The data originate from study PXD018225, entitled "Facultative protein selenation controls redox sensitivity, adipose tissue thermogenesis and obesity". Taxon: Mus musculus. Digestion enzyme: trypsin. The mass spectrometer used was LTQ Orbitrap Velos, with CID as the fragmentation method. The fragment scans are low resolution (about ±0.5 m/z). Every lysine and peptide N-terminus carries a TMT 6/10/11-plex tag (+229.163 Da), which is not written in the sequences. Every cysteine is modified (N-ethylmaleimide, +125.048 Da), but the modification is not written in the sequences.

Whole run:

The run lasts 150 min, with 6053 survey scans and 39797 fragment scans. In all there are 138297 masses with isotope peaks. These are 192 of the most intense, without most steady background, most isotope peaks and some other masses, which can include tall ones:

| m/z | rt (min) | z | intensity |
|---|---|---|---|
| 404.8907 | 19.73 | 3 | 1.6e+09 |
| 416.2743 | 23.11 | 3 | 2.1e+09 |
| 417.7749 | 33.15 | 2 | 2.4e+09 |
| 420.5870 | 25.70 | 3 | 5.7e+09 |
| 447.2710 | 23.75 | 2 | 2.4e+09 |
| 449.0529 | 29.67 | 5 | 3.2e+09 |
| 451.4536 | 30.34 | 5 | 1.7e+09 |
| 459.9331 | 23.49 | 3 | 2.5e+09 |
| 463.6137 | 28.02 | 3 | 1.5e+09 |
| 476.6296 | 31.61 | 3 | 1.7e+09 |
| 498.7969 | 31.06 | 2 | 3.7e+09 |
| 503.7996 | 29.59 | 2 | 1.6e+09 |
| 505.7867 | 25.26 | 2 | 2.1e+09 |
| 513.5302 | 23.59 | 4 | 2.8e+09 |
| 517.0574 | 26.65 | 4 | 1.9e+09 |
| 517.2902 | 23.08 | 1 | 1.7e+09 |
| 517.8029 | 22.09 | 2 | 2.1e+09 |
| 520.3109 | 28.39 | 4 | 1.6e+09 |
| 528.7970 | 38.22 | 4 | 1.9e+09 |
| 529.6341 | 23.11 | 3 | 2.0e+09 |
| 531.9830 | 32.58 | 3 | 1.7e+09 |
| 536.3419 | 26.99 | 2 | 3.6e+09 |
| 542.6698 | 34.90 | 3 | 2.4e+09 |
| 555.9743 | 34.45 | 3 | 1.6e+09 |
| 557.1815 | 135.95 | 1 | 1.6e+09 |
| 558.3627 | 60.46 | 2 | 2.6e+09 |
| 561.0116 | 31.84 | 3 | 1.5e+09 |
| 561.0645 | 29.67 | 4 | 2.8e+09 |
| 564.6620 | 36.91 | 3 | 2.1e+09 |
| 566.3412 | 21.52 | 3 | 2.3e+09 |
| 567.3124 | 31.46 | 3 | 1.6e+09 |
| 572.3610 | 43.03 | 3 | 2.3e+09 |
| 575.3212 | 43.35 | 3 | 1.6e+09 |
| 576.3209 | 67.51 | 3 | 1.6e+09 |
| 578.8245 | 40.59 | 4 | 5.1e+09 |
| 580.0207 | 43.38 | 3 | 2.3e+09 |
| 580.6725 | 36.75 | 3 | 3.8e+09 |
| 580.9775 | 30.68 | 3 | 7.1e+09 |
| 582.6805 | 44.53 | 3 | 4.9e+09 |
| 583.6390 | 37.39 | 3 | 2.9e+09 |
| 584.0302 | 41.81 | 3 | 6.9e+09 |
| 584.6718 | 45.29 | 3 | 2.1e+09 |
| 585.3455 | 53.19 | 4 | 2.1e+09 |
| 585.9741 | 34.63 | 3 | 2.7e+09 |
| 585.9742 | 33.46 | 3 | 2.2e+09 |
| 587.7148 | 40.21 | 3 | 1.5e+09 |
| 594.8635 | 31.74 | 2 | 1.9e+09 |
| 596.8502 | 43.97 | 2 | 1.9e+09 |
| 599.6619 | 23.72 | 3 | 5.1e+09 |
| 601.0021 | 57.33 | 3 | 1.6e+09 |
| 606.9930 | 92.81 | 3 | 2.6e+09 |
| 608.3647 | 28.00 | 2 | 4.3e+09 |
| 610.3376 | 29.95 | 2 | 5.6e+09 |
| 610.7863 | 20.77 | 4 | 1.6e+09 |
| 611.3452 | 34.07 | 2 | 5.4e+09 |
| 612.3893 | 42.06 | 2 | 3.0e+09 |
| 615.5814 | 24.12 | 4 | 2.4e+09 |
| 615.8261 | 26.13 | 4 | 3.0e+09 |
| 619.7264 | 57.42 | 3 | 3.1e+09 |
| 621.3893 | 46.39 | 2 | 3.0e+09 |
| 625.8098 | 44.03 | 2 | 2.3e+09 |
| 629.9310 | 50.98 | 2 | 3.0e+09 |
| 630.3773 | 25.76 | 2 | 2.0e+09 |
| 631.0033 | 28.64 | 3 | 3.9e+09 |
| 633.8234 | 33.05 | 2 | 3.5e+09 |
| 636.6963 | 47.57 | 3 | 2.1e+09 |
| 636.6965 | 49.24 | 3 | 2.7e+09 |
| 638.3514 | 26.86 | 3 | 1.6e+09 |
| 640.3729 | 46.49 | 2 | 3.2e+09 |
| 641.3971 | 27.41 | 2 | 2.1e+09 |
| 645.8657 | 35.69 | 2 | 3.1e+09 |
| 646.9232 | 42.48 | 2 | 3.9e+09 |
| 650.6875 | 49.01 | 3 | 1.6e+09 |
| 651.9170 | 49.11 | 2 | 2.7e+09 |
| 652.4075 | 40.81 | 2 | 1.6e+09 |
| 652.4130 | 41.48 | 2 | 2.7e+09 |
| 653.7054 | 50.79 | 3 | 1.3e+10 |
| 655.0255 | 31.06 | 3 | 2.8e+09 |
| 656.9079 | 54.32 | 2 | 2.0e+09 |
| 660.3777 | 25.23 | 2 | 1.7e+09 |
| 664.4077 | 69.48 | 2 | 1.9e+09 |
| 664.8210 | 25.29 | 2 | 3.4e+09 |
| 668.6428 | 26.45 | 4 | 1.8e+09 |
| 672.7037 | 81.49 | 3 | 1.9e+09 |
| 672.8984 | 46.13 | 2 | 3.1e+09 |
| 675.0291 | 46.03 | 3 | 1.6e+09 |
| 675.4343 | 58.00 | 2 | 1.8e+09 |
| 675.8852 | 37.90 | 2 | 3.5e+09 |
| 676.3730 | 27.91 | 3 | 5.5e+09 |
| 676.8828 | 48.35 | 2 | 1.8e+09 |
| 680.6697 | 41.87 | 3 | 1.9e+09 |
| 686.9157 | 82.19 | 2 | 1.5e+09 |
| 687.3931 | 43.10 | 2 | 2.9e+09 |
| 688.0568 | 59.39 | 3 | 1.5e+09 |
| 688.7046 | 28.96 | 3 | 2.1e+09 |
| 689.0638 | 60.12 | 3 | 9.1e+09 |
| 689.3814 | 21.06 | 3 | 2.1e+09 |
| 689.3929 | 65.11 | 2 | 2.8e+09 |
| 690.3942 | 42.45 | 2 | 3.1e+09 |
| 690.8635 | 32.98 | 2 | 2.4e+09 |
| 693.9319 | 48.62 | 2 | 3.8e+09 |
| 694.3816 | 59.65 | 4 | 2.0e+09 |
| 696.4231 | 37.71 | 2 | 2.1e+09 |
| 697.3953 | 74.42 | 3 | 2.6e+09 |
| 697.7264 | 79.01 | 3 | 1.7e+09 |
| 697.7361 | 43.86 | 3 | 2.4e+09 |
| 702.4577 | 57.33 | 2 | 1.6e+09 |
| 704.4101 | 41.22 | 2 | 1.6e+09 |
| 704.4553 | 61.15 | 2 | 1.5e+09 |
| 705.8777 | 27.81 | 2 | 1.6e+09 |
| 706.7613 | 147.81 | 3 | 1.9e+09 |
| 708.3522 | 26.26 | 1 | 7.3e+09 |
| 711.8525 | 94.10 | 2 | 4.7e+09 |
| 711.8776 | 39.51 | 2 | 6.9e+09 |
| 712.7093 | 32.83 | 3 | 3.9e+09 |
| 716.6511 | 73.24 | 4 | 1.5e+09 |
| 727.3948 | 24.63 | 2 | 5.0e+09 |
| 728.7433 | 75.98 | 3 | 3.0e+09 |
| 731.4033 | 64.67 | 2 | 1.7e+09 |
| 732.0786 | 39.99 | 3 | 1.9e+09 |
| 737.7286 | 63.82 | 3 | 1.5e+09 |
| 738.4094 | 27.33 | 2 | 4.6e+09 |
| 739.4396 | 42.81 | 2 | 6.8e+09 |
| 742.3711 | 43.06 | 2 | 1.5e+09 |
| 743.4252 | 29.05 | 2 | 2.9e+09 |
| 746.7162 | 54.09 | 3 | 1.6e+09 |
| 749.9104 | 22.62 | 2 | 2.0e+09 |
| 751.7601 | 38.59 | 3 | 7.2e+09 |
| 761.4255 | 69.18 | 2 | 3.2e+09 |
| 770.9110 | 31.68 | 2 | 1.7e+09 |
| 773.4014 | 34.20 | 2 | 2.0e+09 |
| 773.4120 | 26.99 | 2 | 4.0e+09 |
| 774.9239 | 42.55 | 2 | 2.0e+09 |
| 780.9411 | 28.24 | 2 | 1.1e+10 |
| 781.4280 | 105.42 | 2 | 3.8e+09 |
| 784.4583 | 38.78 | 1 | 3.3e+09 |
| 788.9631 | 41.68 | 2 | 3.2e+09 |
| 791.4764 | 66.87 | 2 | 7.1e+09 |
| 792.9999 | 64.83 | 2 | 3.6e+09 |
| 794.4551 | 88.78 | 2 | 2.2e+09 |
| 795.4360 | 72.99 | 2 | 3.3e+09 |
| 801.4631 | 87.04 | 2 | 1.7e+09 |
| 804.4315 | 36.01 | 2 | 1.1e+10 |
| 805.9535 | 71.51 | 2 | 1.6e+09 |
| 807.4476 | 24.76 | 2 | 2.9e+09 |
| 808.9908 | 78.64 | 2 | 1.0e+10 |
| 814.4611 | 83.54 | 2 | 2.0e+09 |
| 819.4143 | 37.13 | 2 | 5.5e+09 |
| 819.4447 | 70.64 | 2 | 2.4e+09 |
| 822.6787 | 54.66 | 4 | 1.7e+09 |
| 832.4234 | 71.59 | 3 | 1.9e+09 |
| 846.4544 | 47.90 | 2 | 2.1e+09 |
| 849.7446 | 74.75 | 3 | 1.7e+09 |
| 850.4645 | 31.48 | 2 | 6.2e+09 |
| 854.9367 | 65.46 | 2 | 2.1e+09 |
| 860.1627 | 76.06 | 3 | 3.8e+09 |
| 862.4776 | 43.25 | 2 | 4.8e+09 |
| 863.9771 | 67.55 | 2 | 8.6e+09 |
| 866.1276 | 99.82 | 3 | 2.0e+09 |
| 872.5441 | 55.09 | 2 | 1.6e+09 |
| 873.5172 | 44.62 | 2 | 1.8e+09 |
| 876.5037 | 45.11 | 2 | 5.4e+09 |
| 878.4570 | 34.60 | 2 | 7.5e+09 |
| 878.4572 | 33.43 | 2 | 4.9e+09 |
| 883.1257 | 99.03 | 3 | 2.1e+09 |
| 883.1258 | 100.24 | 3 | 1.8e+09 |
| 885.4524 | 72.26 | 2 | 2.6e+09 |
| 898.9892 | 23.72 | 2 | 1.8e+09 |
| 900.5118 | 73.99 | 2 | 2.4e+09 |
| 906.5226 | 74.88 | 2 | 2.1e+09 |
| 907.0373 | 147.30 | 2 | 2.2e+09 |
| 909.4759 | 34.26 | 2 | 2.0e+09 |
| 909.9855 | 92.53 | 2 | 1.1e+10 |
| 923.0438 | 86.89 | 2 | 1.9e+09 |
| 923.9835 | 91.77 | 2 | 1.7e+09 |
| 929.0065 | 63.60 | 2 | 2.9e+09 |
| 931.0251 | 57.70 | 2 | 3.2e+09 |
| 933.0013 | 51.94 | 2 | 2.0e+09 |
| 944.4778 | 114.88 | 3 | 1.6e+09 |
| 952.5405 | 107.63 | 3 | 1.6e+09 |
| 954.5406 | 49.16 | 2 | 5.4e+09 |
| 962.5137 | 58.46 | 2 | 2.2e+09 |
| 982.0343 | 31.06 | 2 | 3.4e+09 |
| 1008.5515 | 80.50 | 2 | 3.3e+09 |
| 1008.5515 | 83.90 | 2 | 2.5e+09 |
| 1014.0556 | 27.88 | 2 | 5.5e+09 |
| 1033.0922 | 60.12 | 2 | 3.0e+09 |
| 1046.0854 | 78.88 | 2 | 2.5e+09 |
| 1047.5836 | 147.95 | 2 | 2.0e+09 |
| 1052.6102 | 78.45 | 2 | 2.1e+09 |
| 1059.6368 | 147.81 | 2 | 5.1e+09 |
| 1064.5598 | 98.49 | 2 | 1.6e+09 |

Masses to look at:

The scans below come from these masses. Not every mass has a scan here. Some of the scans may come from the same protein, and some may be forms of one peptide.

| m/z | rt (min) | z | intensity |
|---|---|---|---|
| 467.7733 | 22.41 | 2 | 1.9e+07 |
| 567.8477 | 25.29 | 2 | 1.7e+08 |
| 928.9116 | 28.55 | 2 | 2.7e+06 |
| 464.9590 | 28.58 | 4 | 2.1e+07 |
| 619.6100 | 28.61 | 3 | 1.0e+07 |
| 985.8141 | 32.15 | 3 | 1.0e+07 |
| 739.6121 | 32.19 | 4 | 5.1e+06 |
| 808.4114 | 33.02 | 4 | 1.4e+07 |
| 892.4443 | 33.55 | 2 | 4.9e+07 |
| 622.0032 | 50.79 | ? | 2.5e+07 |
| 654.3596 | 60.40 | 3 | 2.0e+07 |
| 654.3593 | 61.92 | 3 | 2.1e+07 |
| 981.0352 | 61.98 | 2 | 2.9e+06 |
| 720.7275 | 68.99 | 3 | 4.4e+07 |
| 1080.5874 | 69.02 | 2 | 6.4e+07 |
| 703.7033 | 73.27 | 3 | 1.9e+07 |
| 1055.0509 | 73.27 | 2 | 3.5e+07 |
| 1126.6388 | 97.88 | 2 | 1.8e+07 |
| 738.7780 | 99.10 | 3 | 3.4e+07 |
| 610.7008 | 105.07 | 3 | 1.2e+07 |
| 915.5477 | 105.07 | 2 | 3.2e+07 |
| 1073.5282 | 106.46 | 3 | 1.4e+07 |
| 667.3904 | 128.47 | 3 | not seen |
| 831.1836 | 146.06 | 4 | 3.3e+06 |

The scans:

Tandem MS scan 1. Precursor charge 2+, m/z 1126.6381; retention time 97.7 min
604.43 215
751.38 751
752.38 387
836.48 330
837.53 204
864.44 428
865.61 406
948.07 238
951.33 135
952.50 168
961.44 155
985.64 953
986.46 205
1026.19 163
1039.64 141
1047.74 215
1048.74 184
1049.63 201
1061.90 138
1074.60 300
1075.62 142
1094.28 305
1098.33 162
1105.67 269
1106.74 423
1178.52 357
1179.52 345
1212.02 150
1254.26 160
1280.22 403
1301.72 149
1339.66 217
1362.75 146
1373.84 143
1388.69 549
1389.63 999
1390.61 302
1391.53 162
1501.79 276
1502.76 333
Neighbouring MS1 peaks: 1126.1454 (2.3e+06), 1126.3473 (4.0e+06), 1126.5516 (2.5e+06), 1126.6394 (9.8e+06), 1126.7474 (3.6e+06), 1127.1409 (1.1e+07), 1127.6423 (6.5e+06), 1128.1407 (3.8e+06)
Best hit: ENFELQAAQEKEK as its M+1 isotope (25%); alternatively LHNRRTLSM(ox)FFPMK (5%)
More than one peptide fits the precursor and some of the fragments.
Peak annotations, taking the likeliest candidate:
| m/z | ion |
|---|---|
| 1502.76 | y9 |
| 1389.63 | y8 or b10 |

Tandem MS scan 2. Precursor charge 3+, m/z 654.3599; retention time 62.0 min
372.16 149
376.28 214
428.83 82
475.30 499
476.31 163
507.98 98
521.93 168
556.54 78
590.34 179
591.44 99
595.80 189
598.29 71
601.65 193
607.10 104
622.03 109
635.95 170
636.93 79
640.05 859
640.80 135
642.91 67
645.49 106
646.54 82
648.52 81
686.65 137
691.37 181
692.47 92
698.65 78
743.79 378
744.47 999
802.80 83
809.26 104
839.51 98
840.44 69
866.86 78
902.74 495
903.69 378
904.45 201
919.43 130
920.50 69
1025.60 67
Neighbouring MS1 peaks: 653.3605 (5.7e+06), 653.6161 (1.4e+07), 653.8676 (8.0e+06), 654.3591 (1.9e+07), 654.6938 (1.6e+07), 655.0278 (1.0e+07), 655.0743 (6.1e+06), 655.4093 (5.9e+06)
Best hit: DRLELWCTDVK (99%)
Peak annotations:
| m/z | ion |
|---|---|
| 376.28 | y1 |
| 475.30 | y2 |
| 590.34 | y3 |
| 691.37 | y4 |
| 919.43 | y5 |
| 809.26 | y10++ |
| 372.16 | b4++ |
| 428.83 | b5++ |
| 521.93 | b6++ |
| 635.95 | b7++ |
| 686.65 | b8++ |
| 743.79 | b9++ |
| 1025.60 | b6-NH3 |
| 648.52 | parent-H2O+++ |
| 476.31 | y2 isotope |
| 692.47 | y4 isotope |
| 920.50 | y5 isotope |

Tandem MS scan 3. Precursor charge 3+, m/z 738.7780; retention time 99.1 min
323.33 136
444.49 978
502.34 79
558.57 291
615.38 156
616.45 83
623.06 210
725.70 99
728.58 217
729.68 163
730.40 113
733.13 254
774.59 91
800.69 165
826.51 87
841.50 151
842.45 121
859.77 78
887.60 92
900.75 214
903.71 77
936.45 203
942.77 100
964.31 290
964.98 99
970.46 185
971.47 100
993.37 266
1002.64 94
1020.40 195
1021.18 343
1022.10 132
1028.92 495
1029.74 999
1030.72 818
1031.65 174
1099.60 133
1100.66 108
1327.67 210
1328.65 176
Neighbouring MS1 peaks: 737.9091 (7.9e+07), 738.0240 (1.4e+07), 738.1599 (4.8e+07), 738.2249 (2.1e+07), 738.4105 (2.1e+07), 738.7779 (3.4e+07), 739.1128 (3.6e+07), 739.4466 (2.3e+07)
Best hit: NASILLEELDLEKLR (99%)
Peak annotations:
| m/z | ion |
|---|---|
| 323.33 | y3++ |
| 774.59 | y4 |
| 887.60 | y5 |
| 444.49 | y5++ |
| 1002.64 | y6 |
| 558.57 | y7++ |
| 623.06 | y8++ |
| 800.69 | y11++ |
| 900.75 | y13++ |
| 936.45 | y14++ |
| 502.34 | b3 |
| 615.38 | b4 |
| 841.50 | b6 |
| 970.46 | b7 |
| 1099.60 | b8 |
| 1327.67 | b10 |
| 964.31 | b13++ |
| 1020.40 | b14++ |
| 733.13 | parent-H2O+++ |
| 616.45 | b4 isotope |
| 971.47 | b7 isotope |
| 1100.66 | b8 isotope |
| 1328.65 | b10 isotope |

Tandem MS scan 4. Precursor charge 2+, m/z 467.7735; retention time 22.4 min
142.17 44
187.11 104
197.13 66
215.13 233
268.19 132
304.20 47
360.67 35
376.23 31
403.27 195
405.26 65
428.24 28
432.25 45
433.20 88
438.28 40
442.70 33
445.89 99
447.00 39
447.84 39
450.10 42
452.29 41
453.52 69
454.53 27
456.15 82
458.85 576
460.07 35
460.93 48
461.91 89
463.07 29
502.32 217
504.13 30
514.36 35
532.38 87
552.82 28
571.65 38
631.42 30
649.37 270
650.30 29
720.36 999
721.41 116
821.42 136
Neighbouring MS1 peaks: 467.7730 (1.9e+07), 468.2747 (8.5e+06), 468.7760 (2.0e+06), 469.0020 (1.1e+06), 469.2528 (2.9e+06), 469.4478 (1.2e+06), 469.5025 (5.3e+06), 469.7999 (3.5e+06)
Best hit: no confident match

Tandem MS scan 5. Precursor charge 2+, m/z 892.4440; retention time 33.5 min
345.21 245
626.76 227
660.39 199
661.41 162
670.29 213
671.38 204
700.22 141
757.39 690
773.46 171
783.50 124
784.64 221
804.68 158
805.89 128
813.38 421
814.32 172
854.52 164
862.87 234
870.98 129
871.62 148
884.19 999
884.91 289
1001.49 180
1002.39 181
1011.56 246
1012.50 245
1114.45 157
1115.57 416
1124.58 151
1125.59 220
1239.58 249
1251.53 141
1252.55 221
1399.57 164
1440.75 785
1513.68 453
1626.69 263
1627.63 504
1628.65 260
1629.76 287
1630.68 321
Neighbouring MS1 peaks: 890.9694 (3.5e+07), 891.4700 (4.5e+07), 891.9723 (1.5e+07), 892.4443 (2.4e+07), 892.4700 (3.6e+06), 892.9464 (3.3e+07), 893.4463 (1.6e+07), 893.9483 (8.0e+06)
Best hit: DSNNLCLHFNPR (99%)
Peak annotations:
| m/z | ion |
|---|---|
| 670.29 | y5 |
| 783.50 | y6 |
| 1011.56 | y7 |
| 1124.58 | y8 |
| 345.21 | b1 |
| 660.39 | b4 |
| 773.46 | b5 |
| 1001.49 | b6 |
| 1114.45 | b7 |
| 1251.53 | b8 |

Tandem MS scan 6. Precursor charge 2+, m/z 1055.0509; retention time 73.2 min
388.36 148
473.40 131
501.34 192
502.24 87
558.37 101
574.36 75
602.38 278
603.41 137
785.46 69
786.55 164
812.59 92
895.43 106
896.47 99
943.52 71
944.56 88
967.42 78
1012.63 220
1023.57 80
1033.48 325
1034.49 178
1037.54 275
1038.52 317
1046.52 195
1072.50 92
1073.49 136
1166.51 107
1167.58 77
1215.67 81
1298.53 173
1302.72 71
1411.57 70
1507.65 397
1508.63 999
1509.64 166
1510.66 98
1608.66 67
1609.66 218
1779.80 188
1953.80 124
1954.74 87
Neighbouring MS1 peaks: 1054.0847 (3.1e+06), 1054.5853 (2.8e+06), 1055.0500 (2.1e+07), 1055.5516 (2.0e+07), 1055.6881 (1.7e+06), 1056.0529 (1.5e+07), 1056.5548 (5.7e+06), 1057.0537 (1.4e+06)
Best hit: TGLTPLMEAASGGYAEVGR (90%)
Peak annotations:
| m/z | ion |
|---|---|
| 895.43 | y9 |
| 1037.54 | y11 |
| 1166.51 | y12 |
| 1507.65 | y15 |
| 1608.66 | y16 |
| 388.36 | b2 |
| 501.34 | b3 |
| 602.38 | b4 |
| 812.59 | b6 |
| 943.52 | b7 |
| 1072.50 | b8 |
| 473.40 | a3 |
| 574.36 | a4 |
| 502.24 | b3 isotope |
| 603.41 | b4 isotope |
| 1167.58 | y12 isotope |

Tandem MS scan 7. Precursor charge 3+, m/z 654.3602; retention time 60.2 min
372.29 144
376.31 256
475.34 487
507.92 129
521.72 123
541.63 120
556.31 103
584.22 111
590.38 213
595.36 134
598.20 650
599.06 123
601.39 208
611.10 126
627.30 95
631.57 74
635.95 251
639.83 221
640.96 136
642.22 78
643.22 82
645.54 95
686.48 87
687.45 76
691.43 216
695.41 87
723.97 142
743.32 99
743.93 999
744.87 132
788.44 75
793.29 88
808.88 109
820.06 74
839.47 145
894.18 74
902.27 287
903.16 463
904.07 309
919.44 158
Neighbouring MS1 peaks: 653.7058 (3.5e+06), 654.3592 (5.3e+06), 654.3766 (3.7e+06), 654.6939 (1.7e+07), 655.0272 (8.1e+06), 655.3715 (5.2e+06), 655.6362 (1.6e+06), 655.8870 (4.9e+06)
The same precursor as scan 2, but 2 min earlier. The peaks in common include scan 2's b8++, b9++, y1, y2, y3, y4, y5 and y10++.
Best hit: DRLELWCTDVK (99%)
Peak annotations:
| m/z | ion |
|---|---|
| 376.31 | y1 |
| 475.34 | y2 |
| 590.38 | y3 |
| 691.43 | y4 |
| 919.44 | y5 |
| 808.88 | y10++ |
| 372.29 | b4++ |
| 521.72 | b6++ |
| 635.95 | b7++ |
| 686.48 | b8++ |
| 743.93 | b9++ |

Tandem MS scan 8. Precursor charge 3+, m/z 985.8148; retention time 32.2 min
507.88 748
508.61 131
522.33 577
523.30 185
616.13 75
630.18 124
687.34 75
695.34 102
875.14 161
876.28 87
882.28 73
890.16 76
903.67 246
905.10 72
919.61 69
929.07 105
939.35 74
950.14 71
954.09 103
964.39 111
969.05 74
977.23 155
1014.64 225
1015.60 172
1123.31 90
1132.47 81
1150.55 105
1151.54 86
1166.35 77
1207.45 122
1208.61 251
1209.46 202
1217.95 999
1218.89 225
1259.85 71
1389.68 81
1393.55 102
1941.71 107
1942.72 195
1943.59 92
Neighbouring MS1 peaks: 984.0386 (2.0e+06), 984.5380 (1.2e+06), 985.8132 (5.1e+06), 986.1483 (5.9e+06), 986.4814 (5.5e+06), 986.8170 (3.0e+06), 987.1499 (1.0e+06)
Best hit: KAPGSDPFMSSGQGPNGGMGDPYSR (90%)
Peak annotations:
| m/z | ion |
|---|---|
| 522.33 | y4 |
| 882.28 | y8 |
| 939.35 | y9 |
| 1150.55 | y11 |
| 1207.45 | y12 |
| 1941.71 | y19 |
| 1014.64 | b6 |
| 507.88 | b6++ |
| 630.18 | b8++ |
| 1389.68 | b9 |
| 695.34 | b9++ |
| 875.14 | b13++ |
| 903.67 | b14++ |
| 1217.95 | b21++ |
| 1132.47 | y11-H2O |
| 1208.61 | b21-H2O++ |
| 523.30 | y4 isotope |
| 1015.60 | b6 isotope |
| 1151.54 | y11 isotope |

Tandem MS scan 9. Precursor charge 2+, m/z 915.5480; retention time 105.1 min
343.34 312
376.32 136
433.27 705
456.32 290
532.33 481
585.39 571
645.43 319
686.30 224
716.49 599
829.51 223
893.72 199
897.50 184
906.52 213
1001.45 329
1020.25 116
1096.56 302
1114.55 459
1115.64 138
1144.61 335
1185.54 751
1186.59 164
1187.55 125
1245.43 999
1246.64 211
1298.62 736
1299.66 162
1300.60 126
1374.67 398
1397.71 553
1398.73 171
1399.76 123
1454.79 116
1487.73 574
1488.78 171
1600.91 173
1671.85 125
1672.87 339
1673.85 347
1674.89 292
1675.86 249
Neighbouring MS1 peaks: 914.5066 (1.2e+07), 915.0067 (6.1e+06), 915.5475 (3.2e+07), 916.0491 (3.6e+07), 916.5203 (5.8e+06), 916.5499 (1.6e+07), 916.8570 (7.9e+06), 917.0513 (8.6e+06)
Best hit: LLETCSIALVGK (99%)
Peak annotations:
| m/z | ion |
|---|---|
| 376.32 | y1 |
| 433.27 | y2 |
| 532.33 | y3 |
| 645.43 | y4 |
| 716.49 | y5 |
| 829.51 | y6 |
| 1144.61 | y8 |
| 1374.67 | y10 |
| 1487.73 | y11 |
| 343.34 | b1 |
| 456.32 | b2 |
| 585.39 | b3 |
| 686.30 | b4 |
| 1001.45 | b6 |
| 1114.55 | b7 |
| 1185.54 | b8 |
| 1298.62 | b9 |
| 1397.71 | b10 |
| 1454.79 | b11 |
| 1096.56 | b7-H2O |
| 906.52 | parent-H2O++ |
| 1115.64 | b7 isotope |
| 1186.59 | b8 isotope |
| 1299.66 | b9 isotope |
| 1398.73 | b10 isotope |
| 1488.78 | y11 isotope |

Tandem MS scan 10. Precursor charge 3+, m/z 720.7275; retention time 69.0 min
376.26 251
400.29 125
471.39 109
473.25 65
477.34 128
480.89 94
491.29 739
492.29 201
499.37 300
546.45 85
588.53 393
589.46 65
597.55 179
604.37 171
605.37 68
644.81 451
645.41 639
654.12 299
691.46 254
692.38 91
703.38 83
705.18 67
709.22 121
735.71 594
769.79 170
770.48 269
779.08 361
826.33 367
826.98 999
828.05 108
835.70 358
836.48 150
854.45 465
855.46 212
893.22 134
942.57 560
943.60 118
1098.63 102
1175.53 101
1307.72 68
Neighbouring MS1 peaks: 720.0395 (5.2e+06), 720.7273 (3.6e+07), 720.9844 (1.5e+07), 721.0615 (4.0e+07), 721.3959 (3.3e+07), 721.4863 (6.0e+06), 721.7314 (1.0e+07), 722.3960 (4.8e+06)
Best hit: QVDGTTFQSIYSLDK (90%)
Peak annotations:
| m/z | ion |
|---|---|
| 376.26 | y1 |
| 491.29 | y2 |
| 604.37 | y3 |
| 691.46 | y4 |
| 854.45 | y5 |
| 597.55 | b9++ |
| 654.12 | b10++ |
| 735.71 | b11++ |
| 779.08 | b12++ |
| 835.70 | b13++ |
| 473.25 | y2-H2O |
| 480.89 | b7-H2O++ |
| 1175.53 | b9-H2O |
| 588.53 | b9-H2O++ |
| 644.81 | b10-H2O++ |
| 769.79 | b12-H2O++ |
| 826.33 | b13-H2O++ |
| 893.22 | b14++ or y14-H2O++ |
| 492.29 | y2 isotope |
| 605.37 | y3 isotope |
| 692.38 | y4 isotope |
| 855.46 | y5 isotope |

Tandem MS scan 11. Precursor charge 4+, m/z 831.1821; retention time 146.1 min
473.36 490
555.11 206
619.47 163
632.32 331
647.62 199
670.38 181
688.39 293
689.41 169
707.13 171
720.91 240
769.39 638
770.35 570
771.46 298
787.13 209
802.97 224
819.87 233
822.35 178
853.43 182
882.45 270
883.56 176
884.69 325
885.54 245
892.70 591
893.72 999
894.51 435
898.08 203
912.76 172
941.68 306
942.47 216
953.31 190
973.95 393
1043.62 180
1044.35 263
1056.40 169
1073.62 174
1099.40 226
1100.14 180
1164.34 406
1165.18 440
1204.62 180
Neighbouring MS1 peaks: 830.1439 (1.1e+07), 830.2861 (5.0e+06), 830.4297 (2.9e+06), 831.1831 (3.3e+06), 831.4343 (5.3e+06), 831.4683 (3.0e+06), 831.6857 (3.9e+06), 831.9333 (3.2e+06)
Best hit: TLLIVSHDQGFLDDVCTDIIHLDTQR (99%)
Peak annotations:
| m/z | ion |
|---|---|
| 632.32 | y5 |
| 769.39 | y6 |
| 882.45 | y7 |
| 941.68 | y15++ |
| 1043.62 | y17++ |
| 1165.18 | y19++ |
| 670.38 | b4 |
| 555.11 | b8++ |
| 647.62 | b10++ |
| 892.70 | b14++ |
| 1056.40 | b16++ |
| 1164.34 | b18++ |
| 884.69 | y14++ or y22+++ |
| 883.56 | y7 isotope |

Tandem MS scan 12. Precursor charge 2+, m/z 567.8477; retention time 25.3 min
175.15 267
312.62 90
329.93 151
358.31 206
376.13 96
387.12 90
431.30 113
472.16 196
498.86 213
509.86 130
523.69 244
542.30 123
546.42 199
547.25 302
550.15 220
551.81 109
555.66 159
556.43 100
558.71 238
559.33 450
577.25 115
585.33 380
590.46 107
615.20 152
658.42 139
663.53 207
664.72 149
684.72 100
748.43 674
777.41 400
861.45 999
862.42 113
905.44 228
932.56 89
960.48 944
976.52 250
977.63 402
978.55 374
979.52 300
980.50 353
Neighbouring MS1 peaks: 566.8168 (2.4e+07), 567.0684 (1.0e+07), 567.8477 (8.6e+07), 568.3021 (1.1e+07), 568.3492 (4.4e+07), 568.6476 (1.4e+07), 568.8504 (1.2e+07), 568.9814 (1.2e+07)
Best hit: QNLYLVR (99%)
Peak annotations:
| m/z | ion |
|---|---|
| 175.15 | y1 |
| 387.12 | y3 |
| 550.15 | y4 |
| 663.53 | y5 |
| 777.41 | y6 |
| 358.31 | b1 |
| 472.16 | b2 |
| 585.33 | b3 |
| 748.43 | b4 |
| 861.45 | b5 |
| 960.48 | b6 |
| 932.56 | a6 |
| 558.71 | parent-H2O++ |
| 862.42 | b5 isotope |

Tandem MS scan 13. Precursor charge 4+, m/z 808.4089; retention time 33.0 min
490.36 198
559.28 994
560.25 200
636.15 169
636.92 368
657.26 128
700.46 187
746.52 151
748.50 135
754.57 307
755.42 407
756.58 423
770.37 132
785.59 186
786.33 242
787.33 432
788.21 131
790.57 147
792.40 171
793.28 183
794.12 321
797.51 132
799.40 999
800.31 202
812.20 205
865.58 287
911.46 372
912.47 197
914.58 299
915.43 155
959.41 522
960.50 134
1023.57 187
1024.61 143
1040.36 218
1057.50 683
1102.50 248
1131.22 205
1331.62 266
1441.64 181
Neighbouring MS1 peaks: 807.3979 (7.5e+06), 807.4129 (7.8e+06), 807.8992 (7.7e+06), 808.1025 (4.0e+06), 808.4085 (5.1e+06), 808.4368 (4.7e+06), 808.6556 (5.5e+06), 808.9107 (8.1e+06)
Best hit: SNQLFNGHGGHIMPPTQSQFGEM(ox)GGK (90%)
Peak annotations:
| m/z | ion |
|---|---|
| 490.36 | y3 |
| 657.26 | y10++ |
| 756.58 | y12++ |
| 559.28 | b3 |
| 746.52 | b12++ |
| 812.20 | b13++ |
| 959.41 | b16++ |
| 1023.57 | b17++ |
| 1131.22 | b19++ |
| 754.57 | b19+++ |
| 865.58 | b22+++ |
| 914.58 | b23+++ |
| 560.25 | b3 isotope |

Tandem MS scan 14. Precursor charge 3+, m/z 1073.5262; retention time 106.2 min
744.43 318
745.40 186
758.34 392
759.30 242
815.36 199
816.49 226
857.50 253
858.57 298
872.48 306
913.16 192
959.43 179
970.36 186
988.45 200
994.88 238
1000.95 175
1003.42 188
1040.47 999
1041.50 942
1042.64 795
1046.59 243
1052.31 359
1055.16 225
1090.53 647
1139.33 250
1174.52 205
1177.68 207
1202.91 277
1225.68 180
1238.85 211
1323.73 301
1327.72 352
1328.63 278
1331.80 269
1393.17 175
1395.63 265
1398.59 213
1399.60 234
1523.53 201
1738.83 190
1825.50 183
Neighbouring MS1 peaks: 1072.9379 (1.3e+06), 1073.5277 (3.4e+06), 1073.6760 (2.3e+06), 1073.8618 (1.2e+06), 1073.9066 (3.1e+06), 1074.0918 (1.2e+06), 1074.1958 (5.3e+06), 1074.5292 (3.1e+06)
Best hit: AQEADAGPAPWASGPNAACELVLTTMHR (90%)
Peak annotations:
| m/z | ion |
|---|---|
| 758.34 | y6 |
| 857.50 | y7 |
| 1327.72 | y10 |
| 1398.59 | y11 |
| 913.16 | y16++ |
| 1174.52 | y21++ |
| 1202.91 | y22++ |
| 1395.63 | y26++ |
| 744.43 | b5 |
| 815.36 | b6 |
| 872.48 | b7 |
| 1040.47 | b9 |
| 1323.73 | b11 |
| 745.40 | b5 isotope |
| 759.30 | y6 isotope |
| 1328.63 | y10 isotope |
| 1399.60 | y11 isotope |

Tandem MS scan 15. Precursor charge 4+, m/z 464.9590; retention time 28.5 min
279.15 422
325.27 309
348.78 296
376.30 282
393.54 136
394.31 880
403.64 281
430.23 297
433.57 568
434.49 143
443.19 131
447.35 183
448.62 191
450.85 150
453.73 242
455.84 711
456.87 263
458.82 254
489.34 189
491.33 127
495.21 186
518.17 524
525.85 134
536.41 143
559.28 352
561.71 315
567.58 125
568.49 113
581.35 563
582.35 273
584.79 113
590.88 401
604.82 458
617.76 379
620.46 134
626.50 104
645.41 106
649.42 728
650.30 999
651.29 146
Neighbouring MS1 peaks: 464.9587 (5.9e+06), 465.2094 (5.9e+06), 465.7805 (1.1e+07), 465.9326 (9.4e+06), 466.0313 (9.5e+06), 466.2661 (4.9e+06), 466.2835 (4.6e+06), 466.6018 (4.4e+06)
Best hit: TVEHCFHMCDR (99%)
Peak annotations:
| m/z | ion |
|---|---|
| 518.17 | y3 |
| 325.27 | y4++ |
| 393.54 | y5++ |
| 581.35 | y7++ |
| 433.57 | y8+++ |
| 430.23 | b2 |
| 559.28 | b3 |
| 348.78 | b4++ |
| 536.41 | b6++ |
| 604.82 | b7++ |
| 561.71 | b10+++ |
| 649.42 | y4 or y8++ |

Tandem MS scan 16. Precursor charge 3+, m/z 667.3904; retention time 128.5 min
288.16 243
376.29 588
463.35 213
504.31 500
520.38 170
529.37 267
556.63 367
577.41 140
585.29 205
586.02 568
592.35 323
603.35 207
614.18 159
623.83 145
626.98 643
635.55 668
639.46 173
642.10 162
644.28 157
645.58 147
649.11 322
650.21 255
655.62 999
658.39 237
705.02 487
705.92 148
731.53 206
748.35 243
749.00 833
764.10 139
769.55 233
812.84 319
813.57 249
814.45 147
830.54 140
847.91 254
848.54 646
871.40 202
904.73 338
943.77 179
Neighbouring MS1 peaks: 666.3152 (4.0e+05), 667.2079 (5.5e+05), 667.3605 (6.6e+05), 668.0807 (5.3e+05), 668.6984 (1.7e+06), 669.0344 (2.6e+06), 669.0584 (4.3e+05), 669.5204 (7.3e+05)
Best hit: LCLELLNVGVESK (99%)
Peak annotations:
| m/z | ion |
|---|---|
| 376.29 | y1 |
| 463.35 | y2 |
| 592.35 | y3 |
| 748.35 | y5 |
| 520.38 | b6++ |
| 577.41 | b7++ |
| 626.98 | b8++ |
| 655.62 | b9++ |
| 705.02 | b10++ |
| 769.55 | b11++ |
| 812.84 | b12++ |
| 731.53 | y5-NH3 |
| 830.54 | y6-NH3 |

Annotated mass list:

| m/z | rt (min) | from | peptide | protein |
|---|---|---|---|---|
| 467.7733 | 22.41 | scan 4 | unassigned | - |
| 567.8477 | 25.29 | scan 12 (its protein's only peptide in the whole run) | QNLYLVR | Tfb2m (rests on one peptide) |
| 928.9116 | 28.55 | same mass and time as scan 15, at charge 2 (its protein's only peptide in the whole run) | TVEHCFHMCDR | Mmd (rests on one peptide) |
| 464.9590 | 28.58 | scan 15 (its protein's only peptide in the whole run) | TVEHCFHMCDR | Mmd (rests on one peptide) |
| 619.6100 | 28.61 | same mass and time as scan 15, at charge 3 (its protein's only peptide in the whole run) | TVEHCFHMCDR | Mmd (rests on one peptide) |
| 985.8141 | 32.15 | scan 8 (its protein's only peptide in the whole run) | KAPGSDPFMSSGQGPNGGMGDPYSR | Arid1a (rests on one peptide) |
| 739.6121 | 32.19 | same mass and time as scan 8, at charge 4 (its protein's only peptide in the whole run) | KAPGSDPFMSSGQGPNGGMGDPYSR | Arid1a (rests on one peptide) |
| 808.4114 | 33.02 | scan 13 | SNQLFNGHGGHIMPPTQSQFGEM(ox)GGK | Eif4g2 |
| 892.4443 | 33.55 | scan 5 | DSNNLCLHFNPR | Lgals1 |
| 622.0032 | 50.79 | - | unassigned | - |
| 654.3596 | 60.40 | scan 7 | DRLELWCTDVK | Psmd13 |
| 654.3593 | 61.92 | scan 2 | DRLELWCTDVK | Psmd13 |
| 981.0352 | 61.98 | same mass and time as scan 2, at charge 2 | DRLELWCTDVK | Psmd13 |
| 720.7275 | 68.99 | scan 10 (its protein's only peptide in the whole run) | QVDGTTFQSIYSLDK | Mrpl58 (rests on one peptide) |
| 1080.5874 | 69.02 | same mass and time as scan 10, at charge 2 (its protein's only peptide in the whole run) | QVDGTTFQSIYSLDK | Mrpl58 (rests on one peptide) |
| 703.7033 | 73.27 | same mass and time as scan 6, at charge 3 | TGLTPLMEAASGGYAEVGR | Ankrd17 |
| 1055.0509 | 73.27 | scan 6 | TGLTPLMEAASGGYAEVGR | Ankrd17 |
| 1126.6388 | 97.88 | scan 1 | ENFELQAAQEKEK as its M+1 isotope (only a guess) | Ankrd17, if the peptide is right |
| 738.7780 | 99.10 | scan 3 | NASILLEELDLEKLR | Ankrd17 |
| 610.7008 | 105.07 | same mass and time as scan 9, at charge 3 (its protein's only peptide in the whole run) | LLETCSIALVGK | Ctps1 (rests on one peptide) |
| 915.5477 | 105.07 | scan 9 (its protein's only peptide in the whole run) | LLETCSIALVGK | Ctps1 (rests on one peptide) |
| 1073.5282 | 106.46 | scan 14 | AQEADAGPAPWASGPNAACELVLTTMHR | Rab11fip5 |
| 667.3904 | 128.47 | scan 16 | LCLELLNVGVESK | Eif4g2 |
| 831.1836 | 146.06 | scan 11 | TLLIVSHDQGFLDDVCTDIIHLDTQR | Abcf1 |

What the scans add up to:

- Scans 3 and 6: 2 peptides of Ankyrin repeat domain-containing protein 17 (Ankrd17, Q99NH0). These scans cover residues 1280-1298 and 1451-1465 of its 2603 residues. Scan 1 may belong here too.
- Scans 13 and 16: 2 peptides of Eukaryotic translation initiation factor 4 gamma 2 (Eif4g2, Q62448). These scans cover residues 96-108 and 402-427 of its 906 residues.